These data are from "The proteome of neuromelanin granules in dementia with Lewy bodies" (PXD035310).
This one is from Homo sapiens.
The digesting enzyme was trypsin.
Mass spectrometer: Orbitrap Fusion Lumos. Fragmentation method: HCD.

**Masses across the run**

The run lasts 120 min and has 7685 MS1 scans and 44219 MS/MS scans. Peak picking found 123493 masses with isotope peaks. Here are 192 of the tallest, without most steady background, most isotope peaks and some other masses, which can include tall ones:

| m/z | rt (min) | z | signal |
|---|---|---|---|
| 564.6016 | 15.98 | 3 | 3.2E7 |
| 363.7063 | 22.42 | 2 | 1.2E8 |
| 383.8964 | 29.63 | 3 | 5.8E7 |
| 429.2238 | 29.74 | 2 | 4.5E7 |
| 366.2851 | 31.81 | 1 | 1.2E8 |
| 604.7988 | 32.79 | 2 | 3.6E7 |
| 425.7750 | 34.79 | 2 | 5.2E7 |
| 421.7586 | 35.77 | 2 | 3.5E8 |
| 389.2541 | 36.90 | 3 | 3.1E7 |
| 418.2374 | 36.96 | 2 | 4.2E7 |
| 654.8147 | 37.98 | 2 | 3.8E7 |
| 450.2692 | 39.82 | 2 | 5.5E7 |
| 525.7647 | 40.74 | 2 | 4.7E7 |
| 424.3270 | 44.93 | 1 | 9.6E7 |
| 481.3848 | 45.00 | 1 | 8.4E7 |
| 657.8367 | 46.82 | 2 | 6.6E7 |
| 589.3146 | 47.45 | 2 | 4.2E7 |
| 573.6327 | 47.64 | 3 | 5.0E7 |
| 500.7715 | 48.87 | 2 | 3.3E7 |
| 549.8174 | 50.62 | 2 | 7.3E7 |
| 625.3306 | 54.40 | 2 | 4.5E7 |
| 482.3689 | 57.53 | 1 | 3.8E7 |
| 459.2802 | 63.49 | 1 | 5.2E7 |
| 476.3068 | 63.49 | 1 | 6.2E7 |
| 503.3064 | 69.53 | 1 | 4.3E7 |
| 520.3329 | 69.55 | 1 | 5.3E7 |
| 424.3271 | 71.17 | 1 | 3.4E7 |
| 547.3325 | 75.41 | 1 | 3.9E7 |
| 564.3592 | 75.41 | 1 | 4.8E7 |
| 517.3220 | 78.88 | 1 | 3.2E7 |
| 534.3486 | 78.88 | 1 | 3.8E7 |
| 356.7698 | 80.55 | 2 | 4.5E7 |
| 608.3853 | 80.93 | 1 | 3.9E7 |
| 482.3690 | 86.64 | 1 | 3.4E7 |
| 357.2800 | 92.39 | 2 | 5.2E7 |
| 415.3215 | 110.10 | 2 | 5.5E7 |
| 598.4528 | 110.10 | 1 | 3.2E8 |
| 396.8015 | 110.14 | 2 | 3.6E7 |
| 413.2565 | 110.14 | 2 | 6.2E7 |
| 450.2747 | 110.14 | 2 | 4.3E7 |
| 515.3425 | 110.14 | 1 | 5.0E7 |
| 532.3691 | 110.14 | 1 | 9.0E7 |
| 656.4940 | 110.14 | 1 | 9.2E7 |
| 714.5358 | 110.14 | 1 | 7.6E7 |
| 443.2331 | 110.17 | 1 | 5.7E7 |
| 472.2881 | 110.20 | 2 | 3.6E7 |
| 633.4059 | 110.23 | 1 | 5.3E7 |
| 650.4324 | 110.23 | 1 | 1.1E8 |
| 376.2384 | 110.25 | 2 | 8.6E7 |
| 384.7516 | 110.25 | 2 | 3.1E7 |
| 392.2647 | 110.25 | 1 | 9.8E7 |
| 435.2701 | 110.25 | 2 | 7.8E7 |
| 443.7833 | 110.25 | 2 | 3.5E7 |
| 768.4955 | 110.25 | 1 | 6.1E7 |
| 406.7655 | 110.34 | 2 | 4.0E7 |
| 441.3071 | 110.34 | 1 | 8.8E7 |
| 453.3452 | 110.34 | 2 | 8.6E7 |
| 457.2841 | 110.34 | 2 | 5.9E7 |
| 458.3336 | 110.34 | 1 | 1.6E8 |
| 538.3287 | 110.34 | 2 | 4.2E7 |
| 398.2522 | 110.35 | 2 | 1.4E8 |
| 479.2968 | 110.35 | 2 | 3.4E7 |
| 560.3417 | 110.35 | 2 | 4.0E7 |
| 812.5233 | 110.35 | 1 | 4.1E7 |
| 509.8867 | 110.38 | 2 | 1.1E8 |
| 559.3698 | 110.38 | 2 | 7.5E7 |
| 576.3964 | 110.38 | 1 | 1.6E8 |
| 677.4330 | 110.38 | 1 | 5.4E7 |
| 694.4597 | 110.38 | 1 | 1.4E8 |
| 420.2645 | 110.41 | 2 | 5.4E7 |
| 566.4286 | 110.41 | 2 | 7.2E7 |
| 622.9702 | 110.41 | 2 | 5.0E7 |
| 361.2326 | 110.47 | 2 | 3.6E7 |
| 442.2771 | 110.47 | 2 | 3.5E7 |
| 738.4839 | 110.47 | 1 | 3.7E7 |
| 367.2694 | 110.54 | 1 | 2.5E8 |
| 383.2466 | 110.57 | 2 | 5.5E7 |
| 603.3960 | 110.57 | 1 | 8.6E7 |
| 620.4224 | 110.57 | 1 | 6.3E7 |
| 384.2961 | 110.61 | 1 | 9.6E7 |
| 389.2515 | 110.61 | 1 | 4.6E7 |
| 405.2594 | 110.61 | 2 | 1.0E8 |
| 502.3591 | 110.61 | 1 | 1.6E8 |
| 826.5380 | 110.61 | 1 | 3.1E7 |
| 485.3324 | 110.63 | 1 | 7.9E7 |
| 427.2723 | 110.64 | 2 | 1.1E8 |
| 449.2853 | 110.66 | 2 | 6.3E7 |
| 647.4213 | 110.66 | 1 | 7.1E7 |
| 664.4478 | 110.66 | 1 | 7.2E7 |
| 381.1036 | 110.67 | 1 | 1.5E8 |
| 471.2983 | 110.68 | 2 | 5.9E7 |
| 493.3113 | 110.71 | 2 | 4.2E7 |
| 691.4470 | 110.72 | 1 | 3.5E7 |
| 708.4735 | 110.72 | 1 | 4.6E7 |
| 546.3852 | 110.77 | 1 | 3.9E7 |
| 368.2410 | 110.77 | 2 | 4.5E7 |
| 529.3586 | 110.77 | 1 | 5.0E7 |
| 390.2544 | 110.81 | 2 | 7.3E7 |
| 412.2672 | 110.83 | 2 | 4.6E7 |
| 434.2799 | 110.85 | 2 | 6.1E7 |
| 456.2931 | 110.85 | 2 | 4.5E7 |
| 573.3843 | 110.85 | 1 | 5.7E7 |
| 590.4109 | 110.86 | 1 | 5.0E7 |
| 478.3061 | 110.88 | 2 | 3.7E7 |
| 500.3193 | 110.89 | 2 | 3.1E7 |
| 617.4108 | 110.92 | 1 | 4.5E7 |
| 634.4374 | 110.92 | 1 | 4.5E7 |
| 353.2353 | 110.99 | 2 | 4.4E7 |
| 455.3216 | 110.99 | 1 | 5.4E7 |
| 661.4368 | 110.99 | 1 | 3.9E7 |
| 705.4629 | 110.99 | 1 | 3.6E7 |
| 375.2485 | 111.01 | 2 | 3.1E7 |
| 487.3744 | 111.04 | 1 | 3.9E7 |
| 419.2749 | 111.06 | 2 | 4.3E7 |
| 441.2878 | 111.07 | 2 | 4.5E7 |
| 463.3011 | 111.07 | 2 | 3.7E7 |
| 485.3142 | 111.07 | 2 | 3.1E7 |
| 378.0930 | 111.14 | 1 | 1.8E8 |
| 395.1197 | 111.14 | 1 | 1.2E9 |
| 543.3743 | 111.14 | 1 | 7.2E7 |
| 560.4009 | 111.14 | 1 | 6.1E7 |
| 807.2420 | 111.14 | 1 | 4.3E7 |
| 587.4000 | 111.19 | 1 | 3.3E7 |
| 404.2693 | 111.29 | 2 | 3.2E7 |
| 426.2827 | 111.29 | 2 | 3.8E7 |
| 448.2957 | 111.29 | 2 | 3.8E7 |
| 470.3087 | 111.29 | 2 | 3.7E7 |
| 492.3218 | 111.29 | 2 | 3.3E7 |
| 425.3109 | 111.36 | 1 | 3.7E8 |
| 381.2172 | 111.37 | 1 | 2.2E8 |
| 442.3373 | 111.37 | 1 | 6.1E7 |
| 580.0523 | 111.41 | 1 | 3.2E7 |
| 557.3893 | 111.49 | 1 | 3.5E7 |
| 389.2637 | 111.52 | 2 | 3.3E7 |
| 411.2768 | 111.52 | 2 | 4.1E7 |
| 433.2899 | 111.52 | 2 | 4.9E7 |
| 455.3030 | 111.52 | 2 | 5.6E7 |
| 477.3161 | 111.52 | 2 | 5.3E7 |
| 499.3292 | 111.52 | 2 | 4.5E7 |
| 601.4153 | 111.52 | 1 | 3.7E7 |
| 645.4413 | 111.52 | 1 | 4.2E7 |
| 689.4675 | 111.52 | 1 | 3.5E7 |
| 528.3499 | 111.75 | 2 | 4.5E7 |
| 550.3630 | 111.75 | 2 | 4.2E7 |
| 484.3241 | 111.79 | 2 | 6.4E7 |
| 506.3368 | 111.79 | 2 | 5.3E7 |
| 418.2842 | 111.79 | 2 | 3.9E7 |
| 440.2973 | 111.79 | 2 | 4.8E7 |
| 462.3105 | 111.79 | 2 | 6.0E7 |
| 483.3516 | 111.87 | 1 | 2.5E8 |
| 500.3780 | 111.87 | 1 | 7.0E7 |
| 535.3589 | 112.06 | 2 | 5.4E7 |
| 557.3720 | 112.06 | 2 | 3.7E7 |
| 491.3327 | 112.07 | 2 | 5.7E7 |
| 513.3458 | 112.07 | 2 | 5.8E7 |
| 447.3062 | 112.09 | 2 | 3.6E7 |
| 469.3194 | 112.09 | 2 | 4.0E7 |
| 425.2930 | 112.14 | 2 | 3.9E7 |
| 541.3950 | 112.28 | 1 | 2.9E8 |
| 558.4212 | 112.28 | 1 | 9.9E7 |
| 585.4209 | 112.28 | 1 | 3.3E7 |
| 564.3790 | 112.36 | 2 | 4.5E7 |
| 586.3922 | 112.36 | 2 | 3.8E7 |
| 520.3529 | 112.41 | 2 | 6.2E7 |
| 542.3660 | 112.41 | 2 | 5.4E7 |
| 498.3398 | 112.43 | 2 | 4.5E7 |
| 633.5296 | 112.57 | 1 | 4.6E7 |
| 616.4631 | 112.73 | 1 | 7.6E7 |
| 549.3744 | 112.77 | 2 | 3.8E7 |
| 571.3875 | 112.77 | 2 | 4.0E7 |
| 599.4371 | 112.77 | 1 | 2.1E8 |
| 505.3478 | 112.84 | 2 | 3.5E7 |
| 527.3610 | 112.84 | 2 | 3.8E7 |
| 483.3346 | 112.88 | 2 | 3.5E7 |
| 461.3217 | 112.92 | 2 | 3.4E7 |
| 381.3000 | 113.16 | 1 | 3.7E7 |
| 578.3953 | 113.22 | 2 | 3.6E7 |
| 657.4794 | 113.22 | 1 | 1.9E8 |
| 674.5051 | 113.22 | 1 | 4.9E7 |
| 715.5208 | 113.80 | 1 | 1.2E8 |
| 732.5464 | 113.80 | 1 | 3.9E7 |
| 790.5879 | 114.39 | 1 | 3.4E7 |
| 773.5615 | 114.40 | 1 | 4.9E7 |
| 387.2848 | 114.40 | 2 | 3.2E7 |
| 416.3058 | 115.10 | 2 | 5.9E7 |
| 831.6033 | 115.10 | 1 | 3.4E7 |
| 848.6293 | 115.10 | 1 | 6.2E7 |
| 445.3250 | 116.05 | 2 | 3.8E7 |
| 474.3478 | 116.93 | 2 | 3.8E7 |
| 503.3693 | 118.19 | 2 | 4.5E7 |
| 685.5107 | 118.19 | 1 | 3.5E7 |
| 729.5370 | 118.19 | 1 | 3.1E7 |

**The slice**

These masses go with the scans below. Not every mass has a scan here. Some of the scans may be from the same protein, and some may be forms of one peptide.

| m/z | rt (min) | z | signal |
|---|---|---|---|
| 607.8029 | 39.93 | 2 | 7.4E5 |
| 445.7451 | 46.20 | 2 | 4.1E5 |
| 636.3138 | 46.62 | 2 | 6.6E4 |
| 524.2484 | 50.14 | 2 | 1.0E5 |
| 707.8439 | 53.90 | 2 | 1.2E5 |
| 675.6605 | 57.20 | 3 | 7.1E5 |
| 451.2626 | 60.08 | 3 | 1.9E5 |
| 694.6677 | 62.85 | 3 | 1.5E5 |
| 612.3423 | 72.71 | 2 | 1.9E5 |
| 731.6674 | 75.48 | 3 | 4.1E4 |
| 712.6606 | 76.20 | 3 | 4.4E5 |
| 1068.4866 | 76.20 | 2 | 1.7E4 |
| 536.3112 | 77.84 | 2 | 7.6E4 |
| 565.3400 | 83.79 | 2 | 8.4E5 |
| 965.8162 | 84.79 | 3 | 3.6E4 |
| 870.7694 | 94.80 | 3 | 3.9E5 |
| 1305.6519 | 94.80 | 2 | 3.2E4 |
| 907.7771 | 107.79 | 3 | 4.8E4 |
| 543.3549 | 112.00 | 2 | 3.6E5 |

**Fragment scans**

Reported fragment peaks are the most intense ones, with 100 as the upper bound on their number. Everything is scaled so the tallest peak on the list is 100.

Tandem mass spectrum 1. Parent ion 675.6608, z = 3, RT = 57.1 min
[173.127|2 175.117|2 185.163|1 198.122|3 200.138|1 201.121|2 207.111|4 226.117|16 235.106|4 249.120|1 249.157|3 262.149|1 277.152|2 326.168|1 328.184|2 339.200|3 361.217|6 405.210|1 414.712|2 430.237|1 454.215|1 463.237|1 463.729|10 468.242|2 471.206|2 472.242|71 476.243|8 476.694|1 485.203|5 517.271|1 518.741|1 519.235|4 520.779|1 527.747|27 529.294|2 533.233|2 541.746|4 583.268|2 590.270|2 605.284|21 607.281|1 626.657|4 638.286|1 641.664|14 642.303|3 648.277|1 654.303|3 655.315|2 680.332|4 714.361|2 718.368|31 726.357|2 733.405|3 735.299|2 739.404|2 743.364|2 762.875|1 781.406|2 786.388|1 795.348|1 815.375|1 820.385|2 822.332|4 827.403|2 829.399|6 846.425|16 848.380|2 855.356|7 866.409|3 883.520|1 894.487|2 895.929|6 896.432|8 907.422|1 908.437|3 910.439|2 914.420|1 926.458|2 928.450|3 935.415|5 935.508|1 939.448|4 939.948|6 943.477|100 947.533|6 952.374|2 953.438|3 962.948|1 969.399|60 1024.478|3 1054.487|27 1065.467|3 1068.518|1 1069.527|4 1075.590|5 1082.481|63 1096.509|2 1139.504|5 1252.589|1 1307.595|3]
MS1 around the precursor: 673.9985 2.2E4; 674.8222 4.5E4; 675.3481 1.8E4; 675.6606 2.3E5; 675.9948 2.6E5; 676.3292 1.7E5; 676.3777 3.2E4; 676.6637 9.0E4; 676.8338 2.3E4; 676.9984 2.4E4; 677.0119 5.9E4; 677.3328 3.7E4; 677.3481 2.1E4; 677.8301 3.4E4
Putative IDs:
1) FSGYREDNIPQLEDVSR	firm
Assignments: 943.477 is y(8) | 472.242 is y(8)(2+) | 1082.481 is b(9) | 969.399 is b(8) | 718.368 is y(6) | 1054.487 is a(9) | 605.284 is y(5) | 226.117 is int. PQ | 846.425 is y(7) | 463.729 is y(8)-NH3(2+) | 476.243 is y(4) | 896.432 is y(15)(2+) isotope | 855.356 is b(7) | 361.217 is y(3) | 895.929 is y(15)(2+) | 829.399 is y(7)-NH3 | 939.948 is y(16)(2+) isotope | 485.203 is b(8)(2+) | 541.746 is b(9)(2+) | 235.106 is b(2) | 207.111 is a(2) | 939.448 is y(16)(2+) | 654.303 is b(11)(2+) | 339.200 is int. IPQ | 198.122 is int. PQ-CO | 1307.595 is b(11) | 926.458 is y(8)-NH3 | 533.233 is b(9)-NH3(2+) | 468.242 is int. PQLE | 952.374 is b(8)-NH3 | 583.268 is int. PQLED | 175.117 is y(1) | 414.712 is y(7)-H2O(2+) | 590.270 is b(10)(2+) | 262.149 is y(2) | 463.237 is y(8)-H2O(2+) | 476.694 is b(8)-NH3(2+)

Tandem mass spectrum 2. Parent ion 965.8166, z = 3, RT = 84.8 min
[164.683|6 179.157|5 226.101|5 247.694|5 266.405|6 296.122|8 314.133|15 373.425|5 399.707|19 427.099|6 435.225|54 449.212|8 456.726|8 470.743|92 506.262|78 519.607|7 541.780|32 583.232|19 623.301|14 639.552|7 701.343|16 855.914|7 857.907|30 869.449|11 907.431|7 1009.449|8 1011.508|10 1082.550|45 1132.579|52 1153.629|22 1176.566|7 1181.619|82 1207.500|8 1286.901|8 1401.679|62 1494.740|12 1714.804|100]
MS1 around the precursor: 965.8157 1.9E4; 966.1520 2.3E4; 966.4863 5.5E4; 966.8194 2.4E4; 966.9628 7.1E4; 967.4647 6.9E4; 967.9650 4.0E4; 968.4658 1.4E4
Putative IDs:
1) EREAAVAAAAAAVPSEPGDPLEAVAFEEK	good
Assignments: 1714.804 is y(16) | 470.743 is b(10)(2+) | 1181.619 is b(13) | 506.262 is b(11)(2+) | 1401.679 is y(13) | 435.225 is b(9)(2+) | 1132.579 is y(10) | 1082.550 is b(12) | 541.780 is b(12)(2+) | 857.907 is y(16)(2+) | 1153.629 is a(13) | 399.707 is b(8)(2+) | 583.232 is int. PSEPGD | 701.343 is y(13)(2+) | 314.133 is int. PSE | 623.301 is y(5) | 1494.740 is b(16) | 869.449 is b(9) | 1011.508 is b(11) | 296.122 is int. PSE-H2O | 907.431 is y(17)(2+)

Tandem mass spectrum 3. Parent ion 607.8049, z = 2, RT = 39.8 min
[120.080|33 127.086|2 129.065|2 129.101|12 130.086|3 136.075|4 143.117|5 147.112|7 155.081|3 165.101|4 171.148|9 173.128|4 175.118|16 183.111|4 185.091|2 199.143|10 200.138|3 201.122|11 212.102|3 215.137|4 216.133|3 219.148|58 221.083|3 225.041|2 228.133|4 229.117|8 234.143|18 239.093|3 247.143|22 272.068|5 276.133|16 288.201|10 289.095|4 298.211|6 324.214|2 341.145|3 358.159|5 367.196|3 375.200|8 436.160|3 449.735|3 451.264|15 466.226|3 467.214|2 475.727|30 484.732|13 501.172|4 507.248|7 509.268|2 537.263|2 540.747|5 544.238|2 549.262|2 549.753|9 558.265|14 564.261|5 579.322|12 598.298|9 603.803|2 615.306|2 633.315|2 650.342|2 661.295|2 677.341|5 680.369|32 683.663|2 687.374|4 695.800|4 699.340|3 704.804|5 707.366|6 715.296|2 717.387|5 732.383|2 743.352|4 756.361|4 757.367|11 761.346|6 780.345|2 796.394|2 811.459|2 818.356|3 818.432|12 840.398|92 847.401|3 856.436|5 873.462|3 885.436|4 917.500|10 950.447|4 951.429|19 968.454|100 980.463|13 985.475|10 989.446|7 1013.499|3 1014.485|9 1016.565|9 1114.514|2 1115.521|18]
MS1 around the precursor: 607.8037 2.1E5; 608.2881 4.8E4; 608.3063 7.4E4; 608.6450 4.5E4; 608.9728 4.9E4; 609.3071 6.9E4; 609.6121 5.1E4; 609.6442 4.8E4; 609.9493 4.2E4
Putative IDs:
1) VFQC(cam)TQYIR	firm
Assignments: 968.454 is y(7) | 840.398 is y(6) | 219.148 is a(2) | 120.080 is immonium F | 680.369 is y(5) | 475.727 is y(7)-H2O(2+) | 247.143 is b(2) | 951.429 is y(7)-NH3 | 1115.521 is y(8) | 175.118 is y(1) | 276.133 is int. FQ | 451.264 is y(3) | 558.265 is y(8)(2+) | 484.732 is y(7)(2+) | 579.322 is y(4) | 288.201 is y(2) | 549.753 is y(8)-NH3(2+) | 375.200 is b(3) | 136.075 is immonium Y | 950.447 is y(7)-H2O | 289.095 is int. QC(cam) | 436.160 is int. FQC(cam) | 549.262 is y(8)-H2O(2+)
Another precursor seems to contribute: VVVVTGANTGIGK [z=2] - 147.112 is y(1) | 199.143 is b(2) | 298.211 is b(3) | 717.387 is y(8) | 818.432 is y(9) | 917.500 is y(10) | 1016.565 is y(11)

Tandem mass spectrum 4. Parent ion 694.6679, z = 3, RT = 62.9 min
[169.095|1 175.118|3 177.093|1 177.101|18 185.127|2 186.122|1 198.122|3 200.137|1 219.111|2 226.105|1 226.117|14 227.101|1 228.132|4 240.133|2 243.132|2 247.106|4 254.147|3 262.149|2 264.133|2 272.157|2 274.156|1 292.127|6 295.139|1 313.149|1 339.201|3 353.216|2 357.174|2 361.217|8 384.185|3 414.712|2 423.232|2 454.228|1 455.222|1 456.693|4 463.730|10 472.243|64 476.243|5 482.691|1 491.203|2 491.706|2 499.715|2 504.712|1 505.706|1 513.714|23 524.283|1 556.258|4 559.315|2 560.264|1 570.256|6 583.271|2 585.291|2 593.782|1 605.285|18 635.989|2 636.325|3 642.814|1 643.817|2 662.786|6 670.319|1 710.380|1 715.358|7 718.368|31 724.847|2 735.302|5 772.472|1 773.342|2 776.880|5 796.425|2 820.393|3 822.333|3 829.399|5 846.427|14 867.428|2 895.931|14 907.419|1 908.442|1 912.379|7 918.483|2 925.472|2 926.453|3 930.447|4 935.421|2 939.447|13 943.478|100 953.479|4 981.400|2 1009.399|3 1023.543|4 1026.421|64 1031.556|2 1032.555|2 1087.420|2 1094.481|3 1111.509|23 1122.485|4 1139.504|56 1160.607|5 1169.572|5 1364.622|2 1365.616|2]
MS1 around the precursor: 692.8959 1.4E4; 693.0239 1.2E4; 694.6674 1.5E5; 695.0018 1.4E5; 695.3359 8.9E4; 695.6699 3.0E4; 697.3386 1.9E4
Relative to scan 1, this peptide measures about 57.02 Da heavier. Shared peaks include scan 1's y(4), y(5), y(6), y(7), y(8), y(8)(2+), y(15)(2+) and y(16)(2+). Shifted by that mass, divided by the ion's charge: that scan's b(2) to 292.127, b(7) to 912.379, b(8) to 1026.421, b(8)(2+) to 513.714, b(9) to 1139.504.
Putative IDs:
1) (cam)-FSGYREDNIPQLEDVSR	fair
Assignments: 943.478 is y(8) | 1026.421 is b(8) | 472.243 is y(8)(2+) | 1139.504 is b(9) | 718.368 is y(6) | 1111.509 is a(9) | 513.714 is b(8)(2+) | 177.101 is a(1) | 605.285 is y(5) | 226.117 is int. PQ | 846.427 is y(7) | 895.931 is y(15)(2+) | 939.447 is y(16)(2+) | 463.730 is y(8)-NH3(2+) | 361.217 is y(3) | 912.379 is b(7) | 570.256 is b(9)(2+) | 292.127 is b(2) | 829.399 is y(7)-NH3 | 476.243 is y(4) | 776.880 is y(13)-H2O(2+) | 228.132 is int. NI | 456.693 is b(7)(2+) | 930.447 is y(16)-H2O(2+) | 1122.485 is b(9)-NH3 | 198.122 is int. PQ-CO | 339.201 is int. IPQ | 175.118 is y(1) | 1009.399 is b(8)-NH3 | 926.453 is y(8)-NH3 | 1365.616 is b(11) isotope | 264.133 is a(2) | 414.712 is y(7)-H2O(2+) | 583.271 is int. PQLED | 1364.622 is b(11) | 925.472 is y(8)-H2O | 867.428 is y(14)(2+) | 243.132 is int. LE | 262.149 is y(2) | 504.712 is b(8)-H2O(2+) | 200.137 is int. NI-CO

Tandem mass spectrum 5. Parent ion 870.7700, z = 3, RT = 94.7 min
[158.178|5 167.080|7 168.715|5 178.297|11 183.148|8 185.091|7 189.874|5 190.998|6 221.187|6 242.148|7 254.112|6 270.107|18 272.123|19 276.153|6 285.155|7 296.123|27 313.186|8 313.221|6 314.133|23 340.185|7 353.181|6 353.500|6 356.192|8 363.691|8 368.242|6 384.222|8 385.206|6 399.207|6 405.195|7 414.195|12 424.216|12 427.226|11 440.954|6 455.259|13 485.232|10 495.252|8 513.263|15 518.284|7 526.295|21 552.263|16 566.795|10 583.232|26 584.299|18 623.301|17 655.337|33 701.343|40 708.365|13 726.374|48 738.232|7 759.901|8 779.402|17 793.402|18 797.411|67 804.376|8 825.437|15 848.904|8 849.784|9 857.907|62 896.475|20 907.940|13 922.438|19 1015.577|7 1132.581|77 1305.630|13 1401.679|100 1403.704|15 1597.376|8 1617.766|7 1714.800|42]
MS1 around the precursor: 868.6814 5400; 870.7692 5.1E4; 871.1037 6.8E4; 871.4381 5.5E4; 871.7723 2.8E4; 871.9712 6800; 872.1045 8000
Relative to scan 2, this peptide measures about 285.14 Da lighter. Recurring here: that scan's y(5), y(10), y(13), y(13)(2+), y(16) and y(16)(2+). Shifted by that mass: scan 2's b(9) to 584.299 (b(7) here), b(11) to 726.374 (b(9) here), b(12) to 797.411 (b(10) here), b(13) to 896.475 (b(11) here).
Putative IDs:
1) EAAVAAAAAAVPSEPGDPLEAVAFEEK	firm
Assignments: 1401.679 is y(13) | 1132.581 is y(10) | 797.411 is b(10) | 857.907 is y(16)(2+) | 726.374 is b(9) | 1714.800 is y(16) | 701.343 is y(13)(2+) | 655.337 is b(8) | 296.123 is int. PSE-H2O | 583.232 is int. PSEPGD | 314.133 is int. PSE | 896.475 is b(11) | 922.438 is y(8) | 272.123 is b(3) | 270.107 is int. PGD | 584.299 is b(7) | 793.402 is y(7) | 779.402 is b(10)-H2O | 623.301 is y(5) | 552.263 is y(4) | 513.263 is b(6) | 708.365 is b(9)-H2O | 424.216 is b(5)-H2O | 566.795 is y(10)(2+) | 848.904 is y(16)-H2O(2+) | 313.186 is int. AAVA | 495.252 is b(6)-H2O | 185.091 is int. PS | 167.080 is int. PS-H2O | 340.185 is int. PLE | 242.148 is int. AAV | 1617.766 is y(15) | 405.195 is y(3) | 285.155 is int. AAAA | 254.112 is b(3)-H2O | 276.153 is y(2) | 353.181 is b(4)-H2O

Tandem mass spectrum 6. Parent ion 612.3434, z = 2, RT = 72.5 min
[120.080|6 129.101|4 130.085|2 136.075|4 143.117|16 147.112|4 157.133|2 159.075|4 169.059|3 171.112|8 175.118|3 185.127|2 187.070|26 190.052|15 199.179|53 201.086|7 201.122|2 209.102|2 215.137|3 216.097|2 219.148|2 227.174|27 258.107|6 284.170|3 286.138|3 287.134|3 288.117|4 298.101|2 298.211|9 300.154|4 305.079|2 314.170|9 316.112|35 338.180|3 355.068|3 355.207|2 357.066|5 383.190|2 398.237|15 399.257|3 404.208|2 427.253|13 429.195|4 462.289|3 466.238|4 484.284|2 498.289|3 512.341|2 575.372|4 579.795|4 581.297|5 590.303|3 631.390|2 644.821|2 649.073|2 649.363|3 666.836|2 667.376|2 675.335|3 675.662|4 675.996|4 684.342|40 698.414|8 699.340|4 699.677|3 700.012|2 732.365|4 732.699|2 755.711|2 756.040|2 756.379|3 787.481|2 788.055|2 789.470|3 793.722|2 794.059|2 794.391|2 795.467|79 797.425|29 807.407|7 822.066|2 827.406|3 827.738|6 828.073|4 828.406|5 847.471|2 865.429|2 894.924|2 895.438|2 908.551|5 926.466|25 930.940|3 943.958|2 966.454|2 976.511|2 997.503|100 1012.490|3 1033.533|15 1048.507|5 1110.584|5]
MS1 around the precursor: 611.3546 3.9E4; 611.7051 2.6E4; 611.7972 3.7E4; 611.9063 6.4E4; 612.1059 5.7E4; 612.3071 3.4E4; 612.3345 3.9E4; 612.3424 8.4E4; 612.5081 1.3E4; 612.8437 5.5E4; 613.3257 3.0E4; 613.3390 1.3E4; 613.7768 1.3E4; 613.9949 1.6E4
Putative IDs:
1) LIAEIAFQYR	firm
Assignments: 997.503 is y(8) | 199.179 is a(2) | 684.342 is y(5) | 797.425 is y(6) | 227.174 is b(2) | 926.466 is y(7) | 427.253 is b(4) | 314.170 is int. IAE | 298.211 is b(3) | 201.086 is int. AE | 120.080 is immonium F | 1110.584 is y(9) | 466.238 is y(3) | 136.075 is immonium Y | 175.118 is y(1) | 338.180 is y(2) | 399.257 is a(4) | 185.127 is int. IA | 157.133 is int. IA-CO

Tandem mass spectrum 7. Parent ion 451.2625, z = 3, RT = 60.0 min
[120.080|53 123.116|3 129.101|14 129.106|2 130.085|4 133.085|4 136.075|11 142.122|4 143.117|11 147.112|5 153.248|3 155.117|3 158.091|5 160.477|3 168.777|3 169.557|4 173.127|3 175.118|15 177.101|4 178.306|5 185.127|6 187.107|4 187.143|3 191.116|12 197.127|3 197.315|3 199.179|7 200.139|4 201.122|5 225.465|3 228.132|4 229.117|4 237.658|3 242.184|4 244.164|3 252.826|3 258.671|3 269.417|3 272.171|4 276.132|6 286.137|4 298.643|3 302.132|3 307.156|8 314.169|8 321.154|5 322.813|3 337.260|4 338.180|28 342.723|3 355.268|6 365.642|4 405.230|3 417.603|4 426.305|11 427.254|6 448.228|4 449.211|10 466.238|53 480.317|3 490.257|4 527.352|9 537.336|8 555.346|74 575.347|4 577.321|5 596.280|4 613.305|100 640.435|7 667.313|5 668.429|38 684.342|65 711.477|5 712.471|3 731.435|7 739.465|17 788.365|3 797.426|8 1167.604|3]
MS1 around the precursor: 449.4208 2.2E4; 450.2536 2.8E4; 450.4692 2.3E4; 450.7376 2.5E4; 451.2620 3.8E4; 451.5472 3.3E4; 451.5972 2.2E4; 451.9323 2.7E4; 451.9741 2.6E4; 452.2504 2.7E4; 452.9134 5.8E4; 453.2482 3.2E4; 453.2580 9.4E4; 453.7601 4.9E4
Compared with scan 6, the neutral mass is about 128.09 Da heavier. Recurring here: scan 6's y(1), y(2), y(3), y(5) and y(6). Moved by the same mass: that scan's b(2) to 355.268 (b(3) here), b(3) to 426.305 (b(4) here), b(4) to 555.346 (b(5) here).
Putative IDs:
1) KLIAEIAFQYR	firm
Assignments: 613.305 is y(4) | 555.346 is b(5) | 684.342 is y(5) | 466.238 is y(3) | 120.080 is immonium F | 668.429 is b(6) | 338.180 is y(2) | 739.465 is b(7) | 175.118 is y(1) | 136.075 is immonium Y | 426.305 is b(4) | 449.211 is y(3)-NH3 | 527.352 is a(5) | 307.156 is y(4)(2+) | 797.426 is y(6) | 537.336 is b(5)-H2O | 314.169 is int. IAE | 640.435 is a(6) | 355.268 is b(3) | 276.132 is int. FQ | 427.254 is int. LIAE | 185.127 is int. IA | 158.091 is y(1)-NH3 | 667.313 is y(5)-NH3 | 321.154 is y(2)-NH3 | 448.228 is y(3)-H2O | 242.184 is b(2) | 596.280 is y(4)-NH3 | 337.260 is b(3)-H2O | 298.643 is y(4)-NH3(2+)

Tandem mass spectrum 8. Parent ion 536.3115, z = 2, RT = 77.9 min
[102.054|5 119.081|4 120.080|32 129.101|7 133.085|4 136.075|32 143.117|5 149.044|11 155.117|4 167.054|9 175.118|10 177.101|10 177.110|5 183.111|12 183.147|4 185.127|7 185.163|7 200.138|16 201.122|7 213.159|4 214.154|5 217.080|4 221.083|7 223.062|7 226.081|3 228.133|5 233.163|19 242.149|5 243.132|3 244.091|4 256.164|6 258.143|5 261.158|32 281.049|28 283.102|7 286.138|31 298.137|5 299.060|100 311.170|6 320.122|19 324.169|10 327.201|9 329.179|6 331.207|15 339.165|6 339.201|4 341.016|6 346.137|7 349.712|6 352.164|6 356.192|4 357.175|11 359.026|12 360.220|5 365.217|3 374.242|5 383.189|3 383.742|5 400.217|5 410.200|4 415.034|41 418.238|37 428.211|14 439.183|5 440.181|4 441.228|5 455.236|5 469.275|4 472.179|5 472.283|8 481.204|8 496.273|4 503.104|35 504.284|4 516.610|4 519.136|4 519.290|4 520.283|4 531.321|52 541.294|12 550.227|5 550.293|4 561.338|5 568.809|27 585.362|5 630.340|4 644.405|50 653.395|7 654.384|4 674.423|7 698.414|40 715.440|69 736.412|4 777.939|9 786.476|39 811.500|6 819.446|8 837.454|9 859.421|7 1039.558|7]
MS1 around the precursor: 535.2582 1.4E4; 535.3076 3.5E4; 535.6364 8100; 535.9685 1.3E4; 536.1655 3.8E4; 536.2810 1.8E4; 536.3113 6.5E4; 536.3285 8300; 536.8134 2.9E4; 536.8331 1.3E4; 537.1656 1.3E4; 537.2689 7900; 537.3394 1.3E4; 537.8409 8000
Putative IDs:
1) GDLAALLSGVR	firm
Assignments: 715.440 is y(7) | 531.321 is y(5) | 644.405 is y(6) | 698.414 is y(7)-NH3 | 786.476 is y(8) | 418.238 is y(4) | 286.138 is b(3) | 331.207 is y(3) | 428.211 is b(5) | 541.294 is b(6) | 357.175 is b(4) | 175.118 is y(1) | 349.712 is y(7)-NH3(2+) | 339.165 is b(4)-H2O | 256.164 is int. LAA | 329.179 is a(4) | 258.143 is a(3) | 400.217 is a(5) | 410.200 is b(5)-H2O | 654.384 is b(7)

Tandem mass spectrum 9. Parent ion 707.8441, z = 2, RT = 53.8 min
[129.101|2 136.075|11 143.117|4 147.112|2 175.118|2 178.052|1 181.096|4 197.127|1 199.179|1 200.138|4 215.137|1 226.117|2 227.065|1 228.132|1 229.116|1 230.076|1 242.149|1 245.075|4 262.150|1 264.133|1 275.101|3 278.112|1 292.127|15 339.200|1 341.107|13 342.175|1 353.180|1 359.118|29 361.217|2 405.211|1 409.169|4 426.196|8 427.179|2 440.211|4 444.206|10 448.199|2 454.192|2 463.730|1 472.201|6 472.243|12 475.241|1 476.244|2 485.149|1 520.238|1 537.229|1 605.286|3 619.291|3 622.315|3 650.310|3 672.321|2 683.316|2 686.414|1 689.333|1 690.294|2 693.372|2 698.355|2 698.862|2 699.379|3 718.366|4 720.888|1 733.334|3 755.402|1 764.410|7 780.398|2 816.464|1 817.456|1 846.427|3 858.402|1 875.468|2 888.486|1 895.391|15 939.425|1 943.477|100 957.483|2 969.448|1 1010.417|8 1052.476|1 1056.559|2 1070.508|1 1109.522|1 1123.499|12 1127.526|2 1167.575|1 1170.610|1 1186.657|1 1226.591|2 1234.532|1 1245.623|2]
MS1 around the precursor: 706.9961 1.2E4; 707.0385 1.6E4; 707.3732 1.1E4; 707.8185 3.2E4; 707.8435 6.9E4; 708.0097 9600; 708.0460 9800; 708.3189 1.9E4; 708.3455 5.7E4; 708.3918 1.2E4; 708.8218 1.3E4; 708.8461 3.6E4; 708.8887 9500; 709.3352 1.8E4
Compared with scan 1, this peptide measures about 610.29 Da lighter. The peaks in common include scan 1's y(2), y(3), y(4), y(5), y(6), y(7), y(8) and y(8)(2+). Moved by the same mass: scan 1's b(7) to 245.075 (b(2) here), b(8) to 359.118 (b(3) here), b(9) to 472.201 (b(4) here).
Putative IDs:
1) EDNIPQLEDVSR	firm
Assignments: 943.477 is y(8) | 359.118 is b(3) | 341.107 is b(3)-H2O | 472.243 is y(8)(2+) | 444.206 is a(4) | 472.201 is b(4) | 245.075 is b(2) | 718.366 is y(6) | 440.211 is int. DNIP | 200.138 is int. NI-CO | 605.286 is y(5) | 846.427 is y(7) | 226.117 is int. PQ | 476.244 is y(4) | 1056.559 is y(9) | 175.118 is y(1) | 361.217 is y(3) | 454.192 is b(4)-H2O | 262.150 is y(2) | 228.132 is int. NI | 1170.610 is y(10) | 242.149 is int. QL | 339.200 is int. IPQ | 227.065 is b(2)-H2O | 463.730 is y(8)-NH3(2+) | 230.076 is int. DN
Another precursor seems to contribute: YQIDPDAC(cam)FSAK [z=2] - 147.112 is y(1) | 292.127 is b(2) | 405.211 is b(3) | 520.238 is b(4) | 683.316 is y(6) | 895.391 is y(8) | 1010.417 is y(9) | 1123.499 is y(10)

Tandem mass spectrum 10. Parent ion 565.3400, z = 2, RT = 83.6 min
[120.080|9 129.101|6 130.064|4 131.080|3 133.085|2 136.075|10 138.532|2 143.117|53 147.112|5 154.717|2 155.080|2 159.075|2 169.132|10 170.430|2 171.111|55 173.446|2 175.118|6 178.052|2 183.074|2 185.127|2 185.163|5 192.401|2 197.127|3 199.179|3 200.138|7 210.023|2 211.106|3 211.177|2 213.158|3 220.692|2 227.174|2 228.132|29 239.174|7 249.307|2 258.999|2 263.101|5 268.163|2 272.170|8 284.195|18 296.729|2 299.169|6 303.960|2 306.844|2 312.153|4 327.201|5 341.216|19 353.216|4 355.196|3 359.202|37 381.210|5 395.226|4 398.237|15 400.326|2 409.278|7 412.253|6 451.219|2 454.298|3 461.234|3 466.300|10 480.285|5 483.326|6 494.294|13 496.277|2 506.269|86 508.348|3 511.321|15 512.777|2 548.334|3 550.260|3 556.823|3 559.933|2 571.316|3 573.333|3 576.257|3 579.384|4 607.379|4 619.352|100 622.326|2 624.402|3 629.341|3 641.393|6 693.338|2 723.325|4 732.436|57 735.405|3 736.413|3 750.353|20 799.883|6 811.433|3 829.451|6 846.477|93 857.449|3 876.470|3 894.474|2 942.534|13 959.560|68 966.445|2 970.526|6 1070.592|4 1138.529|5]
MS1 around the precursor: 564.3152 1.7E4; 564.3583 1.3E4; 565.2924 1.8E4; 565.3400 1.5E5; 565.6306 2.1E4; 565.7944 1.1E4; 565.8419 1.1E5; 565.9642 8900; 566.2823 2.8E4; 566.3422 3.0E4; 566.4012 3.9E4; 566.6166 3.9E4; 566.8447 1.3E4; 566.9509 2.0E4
Putative IDs:
1) AVLNLLFSPR	firm
Assignments: 619.352 is y(5) | 846.477 is y(7) | 506.269 is y(4) | 959.560 is y(8) | 732.436 is y(6) | 171.111 is b(2) | 143.117 is a(2) | 359.202 is y(3) | 228.132 is int. LN | 341.216 is int. LNL | 284.195 is b(3) | 511.321 is b(5) | 398.237 is b(4) | 494.294 is b(5)-NH3 | 942.534 is y(8)-NH3 | 120.080 is immonium F | 272.170 is y(2) | 200.138 is int. LN-CO | 175.118 is y(1) | 829.451 is y(7)-NH3 | 483.326 is a(5) | 381.210 is b(4)-NH3 | 327.201 is int. VLN | 185.163 is int. VL-CO | 480.285 is y(8)(2+) | 607.379 is b(6)-NH3 | 624.402 is b(6) | 454.298 is int. LNLL | 556.823 is precursor-NH3(2+) | 199.179 is int. LL-CO | 213.158 is int. VL | 227.174 is int. LL

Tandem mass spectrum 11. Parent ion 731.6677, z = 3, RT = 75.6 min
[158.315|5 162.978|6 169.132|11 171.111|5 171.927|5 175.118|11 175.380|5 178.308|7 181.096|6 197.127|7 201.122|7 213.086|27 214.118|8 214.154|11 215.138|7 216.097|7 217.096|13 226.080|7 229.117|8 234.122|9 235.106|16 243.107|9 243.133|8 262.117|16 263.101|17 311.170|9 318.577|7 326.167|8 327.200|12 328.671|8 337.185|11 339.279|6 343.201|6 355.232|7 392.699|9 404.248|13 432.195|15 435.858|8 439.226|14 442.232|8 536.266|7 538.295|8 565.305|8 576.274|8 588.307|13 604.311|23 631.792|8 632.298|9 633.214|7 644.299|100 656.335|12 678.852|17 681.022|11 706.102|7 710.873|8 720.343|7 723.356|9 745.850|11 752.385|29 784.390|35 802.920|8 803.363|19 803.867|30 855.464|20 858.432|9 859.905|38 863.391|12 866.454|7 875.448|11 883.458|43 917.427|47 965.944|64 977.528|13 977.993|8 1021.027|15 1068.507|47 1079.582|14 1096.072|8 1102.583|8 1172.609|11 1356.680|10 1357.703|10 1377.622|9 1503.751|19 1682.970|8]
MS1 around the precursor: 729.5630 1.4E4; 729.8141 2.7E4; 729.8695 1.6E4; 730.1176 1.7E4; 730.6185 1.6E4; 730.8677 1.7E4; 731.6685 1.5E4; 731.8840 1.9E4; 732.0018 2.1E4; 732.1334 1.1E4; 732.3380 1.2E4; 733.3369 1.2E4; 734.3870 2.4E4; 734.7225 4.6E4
Putative IDs:
1) FDPDLDLDH(cam)PGFSDQVYR	fair
Assignments: 644.299 is y(16)(3+) | 965.944 is y(16)(2+) | 1068.507 is y(9) | 859.905 is y(14)(2+) | 803.867 is y(13)(2+) isotope | 803.363 is y(13)(2+) | 263.101 is b(2) | 235.106 is a(2) | 745.850 is y(12)(2+) | 175.118 is y(1) | 1377.622 is y(11) | 632.298 is y(10)(2+) isotope | 565.305 is y(4) | 326.167 is int. PDL | 631.792 is y(10)(2+)

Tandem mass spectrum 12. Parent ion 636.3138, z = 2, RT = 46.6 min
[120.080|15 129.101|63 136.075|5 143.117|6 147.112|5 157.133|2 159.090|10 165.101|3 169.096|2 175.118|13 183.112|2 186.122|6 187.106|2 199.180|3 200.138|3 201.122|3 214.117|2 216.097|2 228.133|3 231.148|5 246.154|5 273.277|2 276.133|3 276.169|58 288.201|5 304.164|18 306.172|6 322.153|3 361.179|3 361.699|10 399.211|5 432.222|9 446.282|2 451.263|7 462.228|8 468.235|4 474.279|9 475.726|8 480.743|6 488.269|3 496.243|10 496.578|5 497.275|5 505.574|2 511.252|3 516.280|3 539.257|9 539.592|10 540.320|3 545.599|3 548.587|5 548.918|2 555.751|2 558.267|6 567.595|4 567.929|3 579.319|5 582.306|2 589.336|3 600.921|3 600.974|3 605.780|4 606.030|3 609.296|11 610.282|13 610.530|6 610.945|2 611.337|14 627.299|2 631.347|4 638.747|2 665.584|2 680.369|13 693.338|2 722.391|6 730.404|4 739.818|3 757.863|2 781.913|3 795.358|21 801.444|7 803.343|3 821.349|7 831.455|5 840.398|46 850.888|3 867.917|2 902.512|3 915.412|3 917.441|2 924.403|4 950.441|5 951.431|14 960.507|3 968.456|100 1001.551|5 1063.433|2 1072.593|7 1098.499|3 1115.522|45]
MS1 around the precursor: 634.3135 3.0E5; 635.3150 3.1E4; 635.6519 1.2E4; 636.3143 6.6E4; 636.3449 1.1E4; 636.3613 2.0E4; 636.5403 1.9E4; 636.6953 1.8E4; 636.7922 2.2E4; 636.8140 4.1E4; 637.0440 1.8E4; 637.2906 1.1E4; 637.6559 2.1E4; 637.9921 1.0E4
Relative to scan 3, the neutral mass is about 57.02 Da heavier. Recurring here: scan 3's y(2), y(3), y(4), y(5), y(6), y(7), y(8) and y(8)(2+). Shifted by that mass: that scan's b(2) to 304.164, b(3) to 432.222.
Putative IDs:
1) (cam)-VFQC(cam)TQYIR	fair
Assignments: 968.456 is y(7) | 129.101 is a(1) | 276.169 is a(2) | 840.398 is y(6) | 1115.522 is y(8) | 304.164 is b(2) | 120.080 is immonium F | 951.431 is y(7)-NH3 | 175.118 is y(1) | 680.369 is y(5) | 432.222 is b(3) | 475.726 is y(7)-H2O(2+) | 821.349 is b(6) | 451.263 is y(3) | 558.267 is y(8)(2+) | 579.319 is y(4) | 950.441 is y(7)-H2O | 136.075 is immonium Y | 288.201 is y(2) | 276.133 is int. FQ | 1098.499 is y(8)-NH3 | 803.343 is b(6)-H2O | 627.299 is precursor-H2O(2+)

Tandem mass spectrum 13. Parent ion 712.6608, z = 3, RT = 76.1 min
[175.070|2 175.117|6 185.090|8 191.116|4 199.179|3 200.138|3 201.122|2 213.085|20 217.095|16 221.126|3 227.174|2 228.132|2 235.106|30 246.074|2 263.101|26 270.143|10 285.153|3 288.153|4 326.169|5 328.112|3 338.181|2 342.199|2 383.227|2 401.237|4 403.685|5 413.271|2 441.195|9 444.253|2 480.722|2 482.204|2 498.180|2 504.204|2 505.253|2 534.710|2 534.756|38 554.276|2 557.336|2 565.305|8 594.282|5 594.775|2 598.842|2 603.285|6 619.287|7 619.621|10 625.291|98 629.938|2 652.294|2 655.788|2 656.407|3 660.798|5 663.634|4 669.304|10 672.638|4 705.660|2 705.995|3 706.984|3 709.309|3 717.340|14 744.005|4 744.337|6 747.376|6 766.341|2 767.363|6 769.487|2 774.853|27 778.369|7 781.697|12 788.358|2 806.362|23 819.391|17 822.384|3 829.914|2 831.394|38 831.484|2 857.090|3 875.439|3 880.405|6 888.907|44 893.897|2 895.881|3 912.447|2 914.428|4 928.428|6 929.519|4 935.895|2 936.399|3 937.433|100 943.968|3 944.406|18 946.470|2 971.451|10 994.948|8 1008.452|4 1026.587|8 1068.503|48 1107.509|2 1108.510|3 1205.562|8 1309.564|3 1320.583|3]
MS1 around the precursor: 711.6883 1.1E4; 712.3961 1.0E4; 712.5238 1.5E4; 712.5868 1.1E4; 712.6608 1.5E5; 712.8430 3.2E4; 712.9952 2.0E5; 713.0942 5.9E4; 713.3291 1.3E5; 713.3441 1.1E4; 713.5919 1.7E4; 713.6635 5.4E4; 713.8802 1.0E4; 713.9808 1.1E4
Putative IDs:
1) FDPDLDLDHPGFSDQVYR	firm
Assignments: 937.433 is y(16)(2+) | 625.291 is y(16)(3+) | 1068.503 is y(9) | 888.907 is y(15)(2+) | 534.756 is y(9)(2+) | 831.394 is y(14)(2+) | 235.106 is a(2) | 774.853 is y(13)(2+) | 263.101 is b(2) | 213.085 is int. DP | 717.340 is y(12)(2+) | 971.451 is y(8) | 669.304 is int. PDLDLD | 441.195 is int. DPDL | 565.305 is y(4) | 1205.562 is y(10) | 185.090 is int. DP-CO | 994.948 is y(17)(2+) | 767.363 is y(6) | 928.428 is y(16)-H2O(2+) | 175.117 is y(1) | 603.285 is y(10)(2+) | 660.798 is y(11)(2+) | 326.169 is int. PDL | 594.282 is y(10)-H2O(2+) | 914.428 is y(7) | 663.634 is y(17)(3+) | 1320.583 is y(11) | 328.112 is int. DPD | 200.138 is int. QV-CO | 822.384 is y(14)-H2O(2+) | 706.984 is precursor-NH3(3+) | 228.132 is int. QV | 342.199 is int. LDL | 338.181 is y(2) | 766.341 is y(13)-NH3(2+) | 504.204 is int. PGFSD | 594.775 is y(10)-NH3(2+) | 554.276 is int. PDLDL

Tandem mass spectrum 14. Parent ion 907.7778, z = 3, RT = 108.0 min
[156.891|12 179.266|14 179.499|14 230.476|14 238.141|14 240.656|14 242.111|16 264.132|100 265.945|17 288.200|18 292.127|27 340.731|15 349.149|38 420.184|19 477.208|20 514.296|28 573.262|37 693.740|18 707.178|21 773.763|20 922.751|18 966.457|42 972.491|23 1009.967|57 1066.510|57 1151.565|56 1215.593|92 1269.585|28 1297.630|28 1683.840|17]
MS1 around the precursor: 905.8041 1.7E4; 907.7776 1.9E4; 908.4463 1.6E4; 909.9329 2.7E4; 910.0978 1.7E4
Putative IDs:
1) (cam)-AYGAGLLSSYGELLHC(cam)LSEEPEIR	speculative
Assignments: 264.132 is a(2) | 1215.593 is y(22)(2+) | 1066.510 is y(18)(2+) | 1009.967 is y(17)(2+) | 1151.565 is y(20)(2+) | 966.457 is y(16)(2+) | 349.149 is b(3) | 1269.585 is y(10) | 514.296 is y(4) | 292.127 is b(2) | 972.491 is y(8) | 477.208 is b(5) | 420.184 is b(4) | 288.200 is y(2)

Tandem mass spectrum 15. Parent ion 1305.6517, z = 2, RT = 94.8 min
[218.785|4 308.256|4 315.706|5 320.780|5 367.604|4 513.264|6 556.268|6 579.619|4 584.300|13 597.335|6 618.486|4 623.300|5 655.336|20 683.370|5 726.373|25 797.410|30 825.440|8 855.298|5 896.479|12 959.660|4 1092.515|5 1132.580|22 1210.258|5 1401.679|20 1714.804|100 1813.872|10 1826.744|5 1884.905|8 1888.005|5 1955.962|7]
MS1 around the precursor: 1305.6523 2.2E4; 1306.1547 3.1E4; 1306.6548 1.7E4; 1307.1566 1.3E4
Same neutral mass as scan 5, at another charge and at about the same time. Recurring here: that scan's b(8), b(9), b(10), b(11), y(5), y(10), y(13) and y(16).
Putative IDs:
1) EAAVAAAAAAVPSEPGDPLEAVAFEEK	good
Assignments: 1714.804 is y(16) | 797.410 is b(10) | 726.373 is b(9) | 1132.580 is y(10) | 1401.679 is y(13) | 655.336 is b(8) | 584.300 is b(7) | 896.479 is b(11) | 1813.872 is y(17) | 1884.905 is y(18) | 1955.962 is y(19) | 513.264 is b(6) | 623.300 is y(5)

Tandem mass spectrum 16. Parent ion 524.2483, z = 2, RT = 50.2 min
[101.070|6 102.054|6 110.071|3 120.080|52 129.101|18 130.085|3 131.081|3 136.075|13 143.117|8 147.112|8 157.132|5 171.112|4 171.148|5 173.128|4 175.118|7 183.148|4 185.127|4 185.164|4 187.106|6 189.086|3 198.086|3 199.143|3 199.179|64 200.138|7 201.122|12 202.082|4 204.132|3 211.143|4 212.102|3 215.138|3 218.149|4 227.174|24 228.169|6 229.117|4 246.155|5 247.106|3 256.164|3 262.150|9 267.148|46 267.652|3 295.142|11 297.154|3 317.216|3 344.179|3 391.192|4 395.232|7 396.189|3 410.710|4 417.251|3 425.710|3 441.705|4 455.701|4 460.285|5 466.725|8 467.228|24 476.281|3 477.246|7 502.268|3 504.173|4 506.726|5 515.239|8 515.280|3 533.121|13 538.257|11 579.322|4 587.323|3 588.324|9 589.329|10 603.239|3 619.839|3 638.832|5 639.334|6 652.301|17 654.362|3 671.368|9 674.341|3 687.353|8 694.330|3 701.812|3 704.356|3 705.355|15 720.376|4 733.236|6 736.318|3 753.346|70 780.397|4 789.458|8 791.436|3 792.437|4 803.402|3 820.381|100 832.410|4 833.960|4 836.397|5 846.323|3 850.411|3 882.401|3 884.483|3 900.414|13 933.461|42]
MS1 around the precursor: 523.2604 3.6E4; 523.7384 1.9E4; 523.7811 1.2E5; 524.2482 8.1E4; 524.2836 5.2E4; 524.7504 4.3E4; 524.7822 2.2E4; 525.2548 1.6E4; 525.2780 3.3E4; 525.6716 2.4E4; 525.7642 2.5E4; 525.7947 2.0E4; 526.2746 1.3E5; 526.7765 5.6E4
Putative IDs:
1) FFTNFESR	firm
Assignments: 753.346 is y(6) | 120.080 is immonium F | 267.148 is a(2) | 652.301 is y(5) | 900.414 is y(7) | 538.257 is y(4) | 295.142 is b(2) | 262.150 is y(2) | 515.239 is precursor-H2O(2+) | 175.118 is y(1) | 102.054 is immonium E | 441.705 is y(7)-H2O(2+) | 391.192 is y(3) | 396.189 is b(3) | 882.401 is y(7)-H2O | 736.318 is y(6)-NH3
Another precursor seems to contribute: ILDDIC(cam)VAK [z=2] - 147.112 is y(1) | 218.149 is y(2) | 227.174 is b(2) | 317.216 is y(3) | 477.246 is y(4) | 705.355 is y(6) | 820.381 is y(7) | 933.461 is y(8)

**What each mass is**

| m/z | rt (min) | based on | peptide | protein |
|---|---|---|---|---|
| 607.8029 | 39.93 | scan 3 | VFQC(cam)TQYIR | TH |
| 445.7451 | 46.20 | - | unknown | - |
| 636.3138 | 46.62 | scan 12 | (cam)-VFQC(cam)TQYIR (uncertain) | TH, if the peptide is right |
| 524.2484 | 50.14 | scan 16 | FFTNFESR | PNPO |
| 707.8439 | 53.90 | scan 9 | EDNIPQLEDVSR | TH |
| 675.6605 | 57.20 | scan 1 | FSGYREDNIPQLEDVSR | TH |
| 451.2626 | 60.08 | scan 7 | KLIAEIAFQYR | TH |
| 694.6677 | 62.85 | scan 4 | (cam)-FSGYREDNIPQLEDVSR (uncertain) | TH, if the peptide is right |
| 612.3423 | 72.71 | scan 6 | LIAEIAFQYR | TH |
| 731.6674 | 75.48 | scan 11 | FDPDLDLDH(cam)PGFSDQVYR (uncertain) | TH, if the peptide is right |
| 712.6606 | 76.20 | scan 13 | FDPDLDLDHPGFSDQVYR | TH |
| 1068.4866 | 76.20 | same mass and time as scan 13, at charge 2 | FDPDLDLDHPGFSDQVYR | TH |
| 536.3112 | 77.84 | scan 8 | GDLAALLSGVR | TH |
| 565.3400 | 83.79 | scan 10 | AVLNLLFSPR | TH |
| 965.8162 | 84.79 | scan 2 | EREAAVAAAAAAVPSEPGDPLEAVAFEEK | TH |
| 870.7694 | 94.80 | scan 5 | EAAVAAAAAAVPSEPGDPLEAVAFEEK | TH |
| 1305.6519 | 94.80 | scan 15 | EAAVAAAAAAVPSEPGDPLEAVAFEEK | TH |
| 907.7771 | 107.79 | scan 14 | (cam)-AYGAGLLSSYGELLHC(cam)LSEEPEIR (only a guess) | TH, if the peptide is right |
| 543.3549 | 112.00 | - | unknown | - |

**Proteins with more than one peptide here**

- Scans 1, 2, 3, 5, 6, 7, 8, 9, 10, 13 and 15: 10 peptides of Tyrosine 3-monooxygenase (TH, P07101). These scans cover residues 79-107, 111-120, 170-180, 214-231, 235-245, 292-308 and 338-346 of its 528 residues. Scans 4, 11, 12 and 14 may belong here too.